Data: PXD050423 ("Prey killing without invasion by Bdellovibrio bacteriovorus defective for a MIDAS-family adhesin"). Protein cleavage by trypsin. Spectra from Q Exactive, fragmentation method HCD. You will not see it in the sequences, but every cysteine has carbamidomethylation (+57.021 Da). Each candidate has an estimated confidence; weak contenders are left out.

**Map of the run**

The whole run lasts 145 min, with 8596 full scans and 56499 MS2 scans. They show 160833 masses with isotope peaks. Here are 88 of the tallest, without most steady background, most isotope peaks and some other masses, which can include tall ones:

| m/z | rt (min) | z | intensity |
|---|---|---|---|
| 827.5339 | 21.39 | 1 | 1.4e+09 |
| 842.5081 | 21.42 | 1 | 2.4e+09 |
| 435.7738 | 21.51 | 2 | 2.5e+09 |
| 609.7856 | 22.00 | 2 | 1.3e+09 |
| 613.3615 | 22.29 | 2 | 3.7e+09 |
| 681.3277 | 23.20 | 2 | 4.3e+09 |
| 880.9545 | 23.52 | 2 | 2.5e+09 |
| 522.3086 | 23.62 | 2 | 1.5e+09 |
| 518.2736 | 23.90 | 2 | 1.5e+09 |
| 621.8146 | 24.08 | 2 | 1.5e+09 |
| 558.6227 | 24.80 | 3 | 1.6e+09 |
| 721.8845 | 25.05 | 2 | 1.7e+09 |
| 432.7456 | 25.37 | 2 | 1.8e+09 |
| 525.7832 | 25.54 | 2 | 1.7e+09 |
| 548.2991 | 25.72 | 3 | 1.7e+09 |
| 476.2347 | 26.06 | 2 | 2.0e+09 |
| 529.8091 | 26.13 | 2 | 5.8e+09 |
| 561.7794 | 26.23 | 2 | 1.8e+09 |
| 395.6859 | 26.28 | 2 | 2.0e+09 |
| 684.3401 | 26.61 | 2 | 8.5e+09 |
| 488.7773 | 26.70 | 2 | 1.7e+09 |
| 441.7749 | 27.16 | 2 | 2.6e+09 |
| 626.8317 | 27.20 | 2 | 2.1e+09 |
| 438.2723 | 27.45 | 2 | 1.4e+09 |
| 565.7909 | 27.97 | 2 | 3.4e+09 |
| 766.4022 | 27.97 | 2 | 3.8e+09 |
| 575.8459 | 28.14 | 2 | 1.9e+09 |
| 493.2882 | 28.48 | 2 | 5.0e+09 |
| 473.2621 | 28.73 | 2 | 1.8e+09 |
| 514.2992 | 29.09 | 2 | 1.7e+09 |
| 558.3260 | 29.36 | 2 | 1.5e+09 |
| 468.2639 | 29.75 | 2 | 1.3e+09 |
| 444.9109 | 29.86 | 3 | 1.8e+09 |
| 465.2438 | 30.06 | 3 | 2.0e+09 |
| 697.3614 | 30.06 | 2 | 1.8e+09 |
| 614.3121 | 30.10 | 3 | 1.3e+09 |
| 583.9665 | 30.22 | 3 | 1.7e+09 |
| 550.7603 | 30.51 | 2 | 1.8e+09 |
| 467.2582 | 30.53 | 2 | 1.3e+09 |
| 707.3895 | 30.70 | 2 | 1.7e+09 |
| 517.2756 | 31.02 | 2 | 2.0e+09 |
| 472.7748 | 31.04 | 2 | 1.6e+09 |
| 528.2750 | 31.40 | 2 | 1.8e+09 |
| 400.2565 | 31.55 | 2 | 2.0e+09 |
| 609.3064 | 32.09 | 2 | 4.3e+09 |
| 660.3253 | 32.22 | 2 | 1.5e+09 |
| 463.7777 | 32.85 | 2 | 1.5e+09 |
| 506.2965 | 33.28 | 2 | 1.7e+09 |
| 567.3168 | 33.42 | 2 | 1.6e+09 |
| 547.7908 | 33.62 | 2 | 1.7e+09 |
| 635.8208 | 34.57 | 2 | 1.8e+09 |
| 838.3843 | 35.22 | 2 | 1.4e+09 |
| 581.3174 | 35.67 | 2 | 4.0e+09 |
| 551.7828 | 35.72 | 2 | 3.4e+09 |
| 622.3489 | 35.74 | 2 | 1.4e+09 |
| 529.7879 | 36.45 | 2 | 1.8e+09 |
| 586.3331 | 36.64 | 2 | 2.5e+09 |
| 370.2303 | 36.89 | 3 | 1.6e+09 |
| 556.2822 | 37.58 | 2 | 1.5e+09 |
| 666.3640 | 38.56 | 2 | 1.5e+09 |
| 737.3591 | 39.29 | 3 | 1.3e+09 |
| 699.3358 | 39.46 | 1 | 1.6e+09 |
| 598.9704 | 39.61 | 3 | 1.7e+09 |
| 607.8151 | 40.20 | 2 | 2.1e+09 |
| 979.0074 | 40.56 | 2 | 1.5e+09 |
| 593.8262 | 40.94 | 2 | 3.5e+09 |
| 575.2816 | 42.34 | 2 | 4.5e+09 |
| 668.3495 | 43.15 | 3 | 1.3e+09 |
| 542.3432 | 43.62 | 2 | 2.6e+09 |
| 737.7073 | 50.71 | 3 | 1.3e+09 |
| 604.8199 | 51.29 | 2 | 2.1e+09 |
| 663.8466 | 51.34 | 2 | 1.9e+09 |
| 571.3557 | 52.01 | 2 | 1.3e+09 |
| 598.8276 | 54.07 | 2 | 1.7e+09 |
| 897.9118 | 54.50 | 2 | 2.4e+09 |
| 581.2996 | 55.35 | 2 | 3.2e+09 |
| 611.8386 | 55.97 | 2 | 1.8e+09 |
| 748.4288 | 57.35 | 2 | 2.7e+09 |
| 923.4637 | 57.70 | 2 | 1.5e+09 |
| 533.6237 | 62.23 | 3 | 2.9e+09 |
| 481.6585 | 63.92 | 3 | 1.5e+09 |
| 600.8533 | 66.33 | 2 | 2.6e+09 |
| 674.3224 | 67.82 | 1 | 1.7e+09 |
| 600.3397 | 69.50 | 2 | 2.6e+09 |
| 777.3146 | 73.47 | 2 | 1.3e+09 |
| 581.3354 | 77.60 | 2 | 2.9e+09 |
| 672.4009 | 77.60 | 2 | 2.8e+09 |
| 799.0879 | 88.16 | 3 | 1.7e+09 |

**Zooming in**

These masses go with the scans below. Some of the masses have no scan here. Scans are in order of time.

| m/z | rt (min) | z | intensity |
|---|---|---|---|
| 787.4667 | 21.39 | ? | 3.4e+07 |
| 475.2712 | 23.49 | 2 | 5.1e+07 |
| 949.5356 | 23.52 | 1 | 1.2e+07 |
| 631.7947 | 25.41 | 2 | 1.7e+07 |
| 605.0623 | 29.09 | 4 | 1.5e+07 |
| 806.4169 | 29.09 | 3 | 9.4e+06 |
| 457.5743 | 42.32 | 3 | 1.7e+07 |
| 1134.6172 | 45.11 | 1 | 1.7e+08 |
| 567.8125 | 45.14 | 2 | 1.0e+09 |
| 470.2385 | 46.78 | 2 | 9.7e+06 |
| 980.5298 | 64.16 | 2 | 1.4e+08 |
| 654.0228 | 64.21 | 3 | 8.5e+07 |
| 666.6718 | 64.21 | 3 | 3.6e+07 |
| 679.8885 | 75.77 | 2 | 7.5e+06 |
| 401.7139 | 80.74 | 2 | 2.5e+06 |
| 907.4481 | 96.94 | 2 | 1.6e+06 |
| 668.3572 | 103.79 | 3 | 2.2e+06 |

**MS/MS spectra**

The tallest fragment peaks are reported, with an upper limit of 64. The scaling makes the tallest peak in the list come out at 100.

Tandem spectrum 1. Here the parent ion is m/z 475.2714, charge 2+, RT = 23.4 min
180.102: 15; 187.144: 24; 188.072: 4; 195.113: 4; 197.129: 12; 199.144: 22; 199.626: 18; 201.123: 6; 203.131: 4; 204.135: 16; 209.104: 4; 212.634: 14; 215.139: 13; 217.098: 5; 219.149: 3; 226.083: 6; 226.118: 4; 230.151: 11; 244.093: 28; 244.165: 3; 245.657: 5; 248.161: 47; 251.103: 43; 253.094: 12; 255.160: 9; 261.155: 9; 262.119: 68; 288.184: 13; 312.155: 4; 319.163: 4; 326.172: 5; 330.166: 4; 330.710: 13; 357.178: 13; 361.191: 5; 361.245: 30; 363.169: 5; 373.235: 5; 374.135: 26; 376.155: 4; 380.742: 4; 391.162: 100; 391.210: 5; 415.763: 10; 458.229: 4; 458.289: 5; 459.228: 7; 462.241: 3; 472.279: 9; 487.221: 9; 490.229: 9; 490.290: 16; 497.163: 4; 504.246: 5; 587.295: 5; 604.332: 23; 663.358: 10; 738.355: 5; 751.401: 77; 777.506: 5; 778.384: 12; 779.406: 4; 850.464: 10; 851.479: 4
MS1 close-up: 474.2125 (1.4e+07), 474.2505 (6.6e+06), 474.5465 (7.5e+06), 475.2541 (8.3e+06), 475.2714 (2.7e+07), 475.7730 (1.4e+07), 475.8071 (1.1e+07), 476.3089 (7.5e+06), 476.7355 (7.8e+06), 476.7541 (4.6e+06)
Assigned peaks: 248.161 [y(2)] | 361.245 [y(3)] | 490.290 [y(4)] | 604.332 [y(5)] | 751.401 [y(6)] | 850.464 [y(7)] | 199.144 [b(2)] | 230.151 [y(2)-H2O] | 472.279 [y(4)-H2O] | 357.178 [NEI internal] | 361.191 [VFN internal] | 391.162 [FNE internal] | 458.229 [NEIT internal] | 490.229 [VFNE internal] | 504.246 [FNEI internal]
Ranked matches: {"VVFNEITK": 0.99}

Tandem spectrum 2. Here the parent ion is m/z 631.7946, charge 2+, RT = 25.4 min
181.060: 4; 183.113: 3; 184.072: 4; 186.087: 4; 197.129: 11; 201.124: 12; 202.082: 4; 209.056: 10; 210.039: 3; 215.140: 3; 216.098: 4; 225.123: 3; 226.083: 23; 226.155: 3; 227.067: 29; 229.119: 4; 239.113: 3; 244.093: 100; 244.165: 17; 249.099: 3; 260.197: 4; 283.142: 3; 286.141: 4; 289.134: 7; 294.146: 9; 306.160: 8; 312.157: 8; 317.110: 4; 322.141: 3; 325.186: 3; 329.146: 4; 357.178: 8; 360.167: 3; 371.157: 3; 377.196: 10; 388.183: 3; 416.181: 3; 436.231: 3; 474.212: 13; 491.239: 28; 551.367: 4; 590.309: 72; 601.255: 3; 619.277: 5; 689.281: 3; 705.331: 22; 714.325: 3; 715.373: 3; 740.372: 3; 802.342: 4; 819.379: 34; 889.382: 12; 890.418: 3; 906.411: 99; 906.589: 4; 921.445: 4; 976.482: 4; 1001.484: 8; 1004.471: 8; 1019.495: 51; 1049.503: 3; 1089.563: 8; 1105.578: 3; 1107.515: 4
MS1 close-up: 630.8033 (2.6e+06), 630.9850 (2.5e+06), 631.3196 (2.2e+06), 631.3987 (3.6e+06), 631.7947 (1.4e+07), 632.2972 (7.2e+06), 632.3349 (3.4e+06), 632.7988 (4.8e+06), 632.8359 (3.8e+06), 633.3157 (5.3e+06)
Assigned peaks: 306.160 [y(2)] | 377.196 [y(3)] | 491.239 [y(4)] | 590.309 [y(5)] | 705.331 [y(6)] | 819.379 [y(7)] | 906.411 [y(8)] | 1019.495 [y(9)] | 244.093 [b(2)] | 357.178 [b(3)] | 289.134 [y(2)-NH3] | 360.167 [y(3)-NH3] | 474.212 [y(4)-NH3] | 889.382 [y(8)-NH3] | 1001.484 [y(9)-H2O] | 226.083 [b(2)-H2O] | 227.067 [b(2)-NH3] | 216.098 [a(2)] | 183.113 [LS-H2O internal] | 184.072 [SN-H2O internal] | 186.087 [NA internal] | 201.124 [LS internal] | 202.082 [SN internal] | 317.110 [SND internal] | 329.146 [NDV internal] | 416.181 [SNDV internal]
Ranked matches: {"DQLSNDVNAMR": 0.99}

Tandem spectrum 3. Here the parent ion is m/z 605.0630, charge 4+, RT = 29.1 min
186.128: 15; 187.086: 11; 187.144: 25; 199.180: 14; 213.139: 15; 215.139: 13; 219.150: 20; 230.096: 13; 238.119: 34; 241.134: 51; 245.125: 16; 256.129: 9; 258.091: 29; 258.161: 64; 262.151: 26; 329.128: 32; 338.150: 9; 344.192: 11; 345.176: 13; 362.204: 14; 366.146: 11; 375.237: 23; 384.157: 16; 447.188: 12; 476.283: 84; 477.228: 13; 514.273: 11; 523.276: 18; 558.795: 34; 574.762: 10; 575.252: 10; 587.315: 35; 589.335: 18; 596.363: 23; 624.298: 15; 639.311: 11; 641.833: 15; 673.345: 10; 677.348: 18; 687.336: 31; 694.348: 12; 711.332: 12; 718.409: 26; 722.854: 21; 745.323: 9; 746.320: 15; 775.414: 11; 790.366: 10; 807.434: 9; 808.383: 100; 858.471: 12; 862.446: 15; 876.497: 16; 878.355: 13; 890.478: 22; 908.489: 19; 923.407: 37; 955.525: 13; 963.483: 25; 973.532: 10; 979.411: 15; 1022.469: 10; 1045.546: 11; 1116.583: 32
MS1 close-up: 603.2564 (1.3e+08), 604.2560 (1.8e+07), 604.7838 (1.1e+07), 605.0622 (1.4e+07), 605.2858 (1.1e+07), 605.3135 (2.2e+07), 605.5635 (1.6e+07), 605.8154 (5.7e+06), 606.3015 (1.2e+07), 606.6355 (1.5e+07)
Assigned peaks: 262.151 [y(2)] | 375.237 [y(3)] | 476.283 [y(4)] | 718.409 [y(6)] | 973.532 [y(9)] | 862.446 [y(16)^2] | 694.348 [b(6)] | 807.434 [b(7)] | 908.489 [b(8)] | 1045.546 [b(9)] | 523.276 [b(9)^2] | 1116.583 [b(10)] | 558.795 [b(10)^2] | 687.336 [b(12)^2] | 722.854 [b(13)^2] | 245.125 [y(2)-NH3] | 587.315 [y(5)-H2O] | 858.471 [y(8)-H2O] | 955.525 [y(9)-H2O] | 890.478 [b(8)-H2O] | 514.273 [b(9)-H2O^2] | 199.180 [a(2)] | 238.119 [PGT-H2O internal] | 256.129 [PGT internal] | 329.128 [APC internal]
Ranked matches: {"LLNHSELTHAPCAPGTLETLSR": 0.99}

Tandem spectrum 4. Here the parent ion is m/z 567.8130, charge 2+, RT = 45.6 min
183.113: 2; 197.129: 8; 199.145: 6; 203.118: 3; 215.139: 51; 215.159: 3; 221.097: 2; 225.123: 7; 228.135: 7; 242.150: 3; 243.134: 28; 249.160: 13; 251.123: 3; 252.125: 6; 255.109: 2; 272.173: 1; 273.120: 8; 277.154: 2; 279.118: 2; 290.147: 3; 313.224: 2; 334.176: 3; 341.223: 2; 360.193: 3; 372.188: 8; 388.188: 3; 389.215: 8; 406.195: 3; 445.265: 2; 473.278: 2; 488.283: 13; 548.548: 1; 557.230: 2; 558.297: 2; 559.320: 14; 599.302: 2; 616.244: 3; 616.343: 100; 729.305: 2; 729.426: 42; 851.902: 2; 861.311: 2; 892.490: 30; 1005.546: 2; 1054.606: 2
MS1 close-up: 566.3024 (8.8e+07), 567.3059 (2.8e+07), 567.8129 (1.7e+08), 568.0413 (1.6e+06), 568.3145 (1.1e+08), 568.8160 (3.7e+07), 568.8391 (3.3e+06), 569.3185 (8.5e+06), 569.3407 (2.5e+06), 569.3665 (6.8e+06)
Assigned peaks: 290.147 [y(2)] | 389.215 [y(3)] | 488.283 [y(4)] | 559.320 [y(5)] | 616.343 [y(6)] | 729.426 [y(7)] | 892.490 [y(8)] | 243.134 [b(2)] | 406.195 [b(3)] | 273.120 [y(2)-NH3] | 372.188 [y(3)-NH3] | 225.123 [b(2)-H2O] | 388.188 [b(3)-H2O] | 558.297 [b(5)-H2O] | 215.139 [a(2)] | 199.145 [VV internal] | 228.135 [GAV internal] | 242.150 [LGA internal] | 249.160 [LY-CO internal] | 277.154 [LY internal] | 334.176 [YLG internal]
Ranked matches: {"ELYLGAVVDR": 0.99}

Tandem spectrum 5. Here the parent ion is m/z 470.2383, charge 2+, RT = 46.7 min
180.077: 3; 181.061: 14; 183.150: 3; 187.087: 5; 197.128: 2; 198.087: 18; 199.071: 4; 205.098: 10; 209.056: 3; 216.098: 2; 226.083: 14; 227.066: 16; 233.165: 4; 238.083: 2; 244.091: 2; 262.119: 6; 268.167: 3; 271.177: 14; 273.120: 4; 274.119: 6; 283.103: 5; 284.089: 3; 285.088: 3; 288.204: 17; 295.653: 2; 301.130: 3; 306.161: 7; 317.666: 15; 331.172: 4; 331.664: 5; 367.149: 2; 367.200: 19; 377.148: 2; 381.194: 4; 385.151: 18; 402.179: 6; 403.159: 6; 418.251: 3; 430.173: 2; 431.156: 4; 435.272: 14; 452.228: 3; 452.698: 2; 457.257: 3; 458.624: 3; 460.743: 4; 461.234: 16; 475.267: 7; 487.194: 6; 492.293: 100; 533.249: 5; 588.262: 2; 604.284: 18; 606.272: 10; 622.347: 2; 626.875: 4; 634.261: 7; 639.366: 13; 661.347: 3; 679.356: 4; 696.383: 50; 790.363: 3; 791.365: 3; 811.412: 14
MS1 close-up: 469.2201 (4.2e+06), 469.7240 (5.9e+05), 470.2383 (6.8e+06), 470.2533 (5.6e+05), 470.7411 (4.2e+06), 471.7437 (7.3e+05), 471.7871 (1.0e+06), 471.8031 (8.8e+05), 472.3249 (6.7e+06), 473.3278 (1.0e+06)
Assigned peaks: 288.204 [y(2)] | 435.272 [y(3)] | 492.293 [y(4)] | 639.366 [y(5)] | 696.383 [y(6)] | 811.412 [y(7)] | 244.091 [b(2)] | 271.177 [y(2)-NH3] | 418.251 [y(3)-NH3] | 475.267 [y(4)-NH3] | 679.356 [y(6)-NH3] | 226.083 [b(2)-H2O] | 227.066 [b(2)-NH3] | 283.103 [b(3)-H2O] | 284.089 [b(3)-NH3] | 430.173 [b(4)-H2O] | 431.156 [b(4)-NH3] | 487.194 [b(5)-H2O] | 634.261 [b(6)-H2O] | 216.098 [a(2)] | 273.120 [a(3)] | 461.234 [parent-H2O^2] | 205.098 [GF internal] | 262.119 [GFG internal] | 377.148 [DGFG internal]
Ranked matches: {"QDGFGFLR": 0.99}

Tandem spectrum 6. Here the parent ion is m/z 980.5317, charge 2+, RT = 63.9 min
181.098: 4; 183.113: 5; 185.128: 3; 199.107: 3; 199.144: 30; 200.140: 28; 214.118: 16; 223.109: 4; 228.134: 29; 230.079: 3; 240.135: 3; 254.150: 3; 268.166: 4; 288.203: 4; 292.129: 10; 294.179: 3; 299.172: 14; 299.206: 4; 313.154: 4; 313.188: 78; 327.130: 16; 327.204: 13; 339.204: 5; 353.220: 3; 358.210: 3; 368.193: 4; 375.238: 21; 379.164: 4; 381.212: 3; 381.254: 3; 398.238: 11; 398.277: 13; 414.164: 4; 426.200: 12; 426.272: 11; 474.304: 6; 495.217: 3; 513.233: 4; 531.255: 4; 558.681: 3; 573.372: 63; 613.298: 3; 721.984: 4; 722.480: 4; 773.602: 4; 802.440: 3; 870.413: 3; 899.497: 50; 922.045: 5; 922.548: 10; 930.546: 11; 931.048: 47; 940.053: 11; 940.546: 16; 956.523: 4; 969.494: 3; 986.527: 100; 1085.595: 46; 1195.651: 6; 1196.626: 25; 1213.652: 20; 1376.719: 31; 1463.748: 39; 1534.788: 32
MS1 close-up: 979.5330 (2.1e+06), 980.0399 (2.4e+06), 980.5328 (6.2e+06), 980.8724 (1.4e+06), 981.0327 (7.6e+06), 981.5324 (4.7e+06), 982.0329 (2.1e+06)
Assigned peaks: 288.203 [y(2)] | 375.238 [y(3)] | 474.304 [y(4)] | 573.372 [y(5)] | 802.440 [y(7)] | 899.497 [y(8)] | 986.527 [y(9)] | 1085.595 [y(10)] | 1213.652 [y(11)] | 1376.719 [y(12)] | 1463.748 [y(13)] | 1534.788 [y(14)] | 199.144 [b(2)] | 313.188 [b(3)] | 426.272 [b(4)] | 358.210 [y(3)-NH3] | 969.494 [y(9)-NH3] | 1195.651 [y(11)-H2O] | 1196.626 [y(11)-NH3] | 956.523 [b(9)-H2O] | 398.277 [a(4)] | 185.128 [IA internal] | 200.140 [NI-CO internal] | 214.118 [VN internal] | 228.134 [NI internal] | 230.079 [ND internal] | 292.129 [YQ internal] | 299.172 [NIA internal] | 327.130 [PND internal] | 327.204 [VNI internal] | 379.164 [SYQ internal] | 398.238 [VNIA internal] | 414.164 [SPND internal] | 426.200 [PNDV internal]
Ranked matches: {"VVNIASYQVSPNDVVSIR": 0.99}

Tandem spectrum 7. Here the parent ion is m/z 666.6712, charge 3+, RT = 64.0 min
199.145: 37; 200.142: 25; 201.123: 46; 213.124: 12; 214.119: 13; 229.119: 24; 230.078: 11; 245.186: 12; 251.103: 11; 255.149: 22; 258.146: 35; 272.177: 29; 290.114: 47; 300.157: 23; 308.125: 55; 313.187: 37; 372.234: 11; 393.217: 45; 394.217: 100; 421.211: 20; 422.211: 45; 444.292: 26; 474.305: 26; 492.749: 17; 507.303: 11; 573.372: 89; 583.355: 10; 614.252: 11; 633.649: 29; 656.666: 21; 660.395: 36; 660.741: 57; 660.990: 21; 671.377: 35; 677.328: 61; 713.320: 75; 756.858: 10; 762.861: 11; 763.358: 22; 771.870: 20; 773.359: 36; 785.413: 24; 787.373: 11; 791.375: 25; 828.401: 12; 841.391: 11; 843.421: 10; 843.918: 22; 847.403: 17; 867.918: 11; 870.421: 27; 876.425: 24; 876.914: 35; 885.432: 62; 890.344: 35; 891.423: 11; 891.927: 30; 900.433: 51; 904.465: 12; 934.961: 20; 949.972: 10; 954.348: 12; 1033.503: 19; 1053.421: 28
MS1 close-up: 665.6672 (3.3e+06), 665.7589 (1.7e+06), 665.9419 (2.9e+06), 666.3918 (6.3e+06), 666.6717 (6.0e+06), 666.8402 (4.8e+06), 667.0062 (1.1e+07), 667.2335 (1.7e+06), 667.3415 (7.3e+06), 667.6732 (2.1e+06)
Assigned peaks: 474.305 [y(4)] | 573.372 [y(5)] | 843.421 [y(15)^2] | 900.433 [y(16)^2] | 949.972 [y(17)^2] | 633.649 [y(17)^3] | 199.145 [b(2)] | 313.187 [b(3)] | 891.423 [y(16)-H2O^2] | 891.927 [y(16)-NH3^2] | 660.990 [parent-NH3^3]
Ranked matches: {"VVNIASYQVSPNDVVSIR and a calcium ion in place of two protons (+37.947 Da), position not fixed by the fragments": 0.40}

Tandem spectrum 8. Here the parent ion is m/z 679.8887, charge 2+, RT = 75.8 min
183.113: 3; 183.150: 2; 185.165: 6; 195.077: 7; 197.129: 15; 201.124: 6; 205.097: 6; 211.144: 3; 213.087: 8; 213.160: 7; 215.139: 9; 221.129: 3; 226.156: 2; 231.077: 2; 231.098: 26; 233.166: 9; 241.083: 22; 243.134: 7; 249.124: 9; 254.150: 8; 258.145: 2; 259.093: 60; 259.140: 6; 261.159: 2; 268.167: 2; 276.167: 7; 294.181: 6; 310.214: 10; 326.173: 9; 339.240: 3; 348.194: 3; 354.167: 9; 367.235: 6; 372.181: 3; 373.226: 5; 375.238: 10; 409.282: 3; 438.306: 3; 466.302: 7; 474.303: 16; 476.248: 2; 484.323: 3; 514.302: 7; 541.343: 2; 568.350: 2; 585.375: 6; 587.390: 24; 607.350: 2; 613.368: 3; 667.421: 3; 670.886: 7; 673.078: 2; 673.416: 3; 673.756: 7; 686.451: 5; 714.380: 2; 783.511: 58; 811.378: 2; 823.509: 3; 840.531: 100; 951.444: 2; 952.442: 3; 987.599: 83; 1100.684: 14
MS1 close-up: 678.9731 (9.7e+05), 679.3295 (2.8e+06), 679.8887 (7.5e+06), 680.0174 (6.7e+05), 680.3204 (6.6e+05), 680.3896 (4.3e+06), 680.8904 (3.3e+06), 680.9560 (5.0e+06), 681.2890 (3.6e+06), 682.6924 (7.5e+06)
Assigned peaks: 276.167 [y(2)] | 375.238 [y(3)] | 474.303 [y(4)] | 587.390 [y(5)] | 686.451 [y(6)] | 783.511 [y(7)] | 840.531 [y(8)] | 987.599 [y(9)] | 1100.684 [y(10)] | 259.093 [b(2)] | 372.181 [b(3)] | 259.140 [y(2)-NH3] | 823.509 [y(8)-NH3] | 241.083 [b(2)-H2O] | 354.167 [b(3)-H2O] | 231.098 [a(2)] | 670.886 [parent-H2O^2] | 183.113 [VT-H2O internal] | 185.165 [VL-CO internal] | 197.129 [PV internal] | 201.124 [VT internal] | 205.097 [FG internal] | 213.160 [VL internal] | 215.139 [EI-CO internal] | 233.166 [IF-CO internal] | 243.134 [EI internal] | 254.150 [GPV internal] | 261.159 [IF internal] | 310.214 [PVL internal] | 367.235 [GPVL internal] | 409.282 [PVLV internal]
Ranked matches: {"EEIFGPVLVVTR": 0.99}

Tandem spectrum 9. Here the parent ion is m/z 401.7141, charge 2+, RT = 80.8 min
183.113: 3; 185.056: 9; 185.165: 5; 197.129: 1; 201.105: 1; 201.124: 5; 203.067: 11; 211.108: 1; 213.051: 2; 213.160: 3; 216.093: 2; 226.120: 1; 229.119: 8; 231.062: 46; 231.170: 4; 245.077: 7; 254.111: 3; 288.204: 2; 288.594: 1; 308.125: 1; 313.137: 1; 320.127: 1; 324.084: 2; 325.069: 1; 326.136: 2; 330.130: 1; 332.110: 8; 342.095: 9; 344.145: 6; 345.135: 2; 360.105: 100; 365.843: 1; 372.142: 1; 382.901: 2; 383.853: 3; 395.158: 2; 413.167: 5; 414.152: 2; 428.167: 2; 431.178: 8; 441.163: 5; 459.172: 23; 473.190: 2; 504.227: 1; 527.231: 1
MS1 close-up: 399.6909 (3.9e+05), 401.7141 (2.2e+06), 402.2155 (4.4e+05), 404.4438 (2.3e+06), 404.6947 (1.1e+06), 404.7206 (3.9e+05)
Assigned peaks: 231.170 [y(2)] | 231.062 [b(2)] | 360.105 [b(3)] | 459.172 [b(4)] | 213.160 [y(2)-H2O] | 213.051 [b(2)-H2O] | 342.095 [b(3)-H2O] | 441.163 [b(4)-H2O] | 203.067 [a(2)] | 332.110 [a(3)] | 431.178 [a(4)] | 201.124 [EV-CO internal] | 211.108 [EV-H2O internal] | 229.119 [EV internal] | 245.077 [DE internal] | 326.136 [DEV-H2O internal] | 344.145 [DEV internal]
Ranked matches: {"DDEVIVL": 0.75}

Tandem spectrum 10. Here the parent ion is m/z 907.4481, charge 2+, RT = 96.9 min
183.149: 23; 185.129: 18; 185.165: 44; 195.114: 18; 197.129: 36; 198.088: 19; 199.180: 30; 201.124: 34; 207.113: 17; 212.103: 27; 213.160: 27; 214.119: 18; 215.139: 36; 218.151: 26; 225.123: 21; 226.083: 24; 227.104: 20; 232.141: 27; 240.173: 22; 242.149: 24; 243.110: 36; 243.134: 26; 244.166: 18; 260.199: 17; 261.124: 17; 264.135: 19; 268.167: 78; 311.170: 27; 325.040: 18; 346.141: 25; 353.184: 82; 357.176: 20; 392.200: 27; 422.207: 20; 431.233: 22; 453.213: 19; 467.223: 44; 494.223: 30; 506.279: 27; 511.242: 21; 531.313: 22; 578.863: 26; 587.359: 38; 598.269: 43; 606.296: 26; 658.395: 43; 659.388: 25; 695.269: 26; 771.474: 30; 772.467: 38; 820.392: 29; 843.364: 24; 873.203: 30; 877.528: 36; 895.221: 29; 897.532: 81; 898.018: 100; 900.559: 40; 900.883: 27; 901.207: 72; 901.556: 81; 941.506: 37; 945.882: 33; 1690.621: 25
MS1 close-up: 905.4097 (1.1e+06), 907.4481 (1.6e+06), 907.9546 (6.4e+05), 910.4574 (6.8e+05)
Assigned peaks: 218.151 [y(2)] | 531.313 [y(5)] | 659.388 [y(6)] | 772.467 [y(7)] | 225.123 [b(2)] | 353.184 [b(3)] | 467.223 [b(4)] | 598.269 [b(5)] | 843.364 [b(7)] | 201.124 [y(2)-NH3] | 207.113 [b(2)-H2O] | 695.269 [b(6)-NH3] | 197.129 [a(2)]
Ranked matches: {"[Gln->pyro-Glu]-QLQNMNMAQLQAEIAK": 0.99}

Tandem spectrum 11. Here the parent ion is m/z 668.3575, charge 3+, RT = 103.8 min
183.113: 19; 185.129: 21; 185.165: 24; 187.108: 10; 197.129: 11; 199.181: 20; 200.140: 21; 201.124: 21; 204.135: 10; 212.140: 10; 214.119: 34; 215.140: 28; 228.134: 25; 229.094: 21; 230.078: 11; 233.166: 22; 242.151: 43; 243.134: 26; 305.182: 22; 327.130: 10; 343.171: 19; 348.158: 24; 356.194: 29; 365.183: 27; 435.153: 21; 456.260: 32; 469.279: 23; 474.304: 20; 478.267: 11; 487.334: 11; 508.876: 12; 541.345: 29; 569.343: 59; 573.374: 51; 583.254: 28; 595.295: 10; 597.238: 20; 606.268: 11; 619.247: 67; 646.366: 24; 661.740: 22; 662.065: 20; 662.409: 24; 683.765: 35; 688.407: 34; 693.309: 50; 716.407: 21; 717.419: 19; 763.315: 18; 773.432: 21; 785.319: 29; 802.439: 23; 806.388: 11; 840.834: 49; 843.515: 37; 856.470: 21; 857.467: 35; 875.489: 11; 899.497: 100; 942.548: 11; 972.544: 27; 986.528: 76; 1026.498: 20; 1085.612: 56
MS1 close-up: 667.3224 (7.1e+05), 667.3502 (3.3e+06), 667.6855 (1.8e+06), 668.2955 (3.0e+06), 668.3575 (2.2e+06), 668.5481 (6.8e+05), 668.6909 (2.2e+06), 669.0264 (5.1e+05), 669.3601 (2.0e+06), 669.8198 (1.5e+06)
Against scan 6, this peptide measures about 43.00 Da heavier. The peaks in common include scan 6's y(4), y(5), y(7), y(8) and y(9). Shifted by that mass: that scan's b(2) to 242.151, b(3) to 356.194, b(4) to 469.279.
Assigned peaks: 474.304 [y(4)] | 573.374 [y(5)] | 688.407 [y(6)] | 802.439 [y(7)] | 899.497 [y(8)] | 986.528 [y(9)] | 242.151 [b(2)] | 356.194 [b(3)] | 469.279 [b(4)] | 327.130 [PND internal]
Ranked matches: {"[Carbamyl]-VVNIASYQVSPNDVVSIR": 0.85}

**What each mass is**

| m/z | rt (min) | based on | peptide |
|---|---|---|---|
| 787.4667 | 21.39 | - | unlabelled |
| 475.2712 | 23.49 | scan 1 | VVFNEITK |
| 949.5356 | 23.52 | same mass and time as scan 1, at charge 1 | VVFNEITK |
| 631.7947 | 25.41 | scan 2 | DQLSNDVNAMR |
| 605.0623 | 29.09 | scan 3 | LLNHSELTHAPCAPGTLETLSR |
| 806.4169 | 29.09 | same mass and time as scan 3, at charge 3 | LLNHSELTHAPCAPGTLETLSR |
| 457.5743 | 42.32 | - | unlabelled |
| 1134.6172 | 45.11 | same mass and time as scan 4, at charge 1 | ELYLGAVVDR |
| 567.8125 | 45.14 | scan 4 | ELYLGAVVDR |
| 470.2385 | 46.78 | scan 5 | QDGFGFLR |
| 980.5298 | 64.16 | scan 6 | VVNIASYQVSPNDVVSIR |
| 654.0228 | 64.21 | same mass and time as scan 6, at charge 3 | VVNIASYQVSPNDVVSIR |
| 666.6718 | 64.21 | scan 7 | VVNIASYQVSPNDVVSIR with a calcium ion in place of two protons (+37.947 Da); the site is not settled (only a guess) |
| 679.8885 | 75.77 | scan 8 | EEIFGPVLVVTR |
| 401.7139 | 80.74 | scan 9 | DDEVIVL (uncertain) |
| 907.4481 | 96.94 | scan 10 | [Gln->pyro-Glu]-QLQNMNMAQLQAEIAK |
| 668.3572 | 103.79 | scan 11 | [Carbamyl]-VVNIASYQVSPNDVVSIR |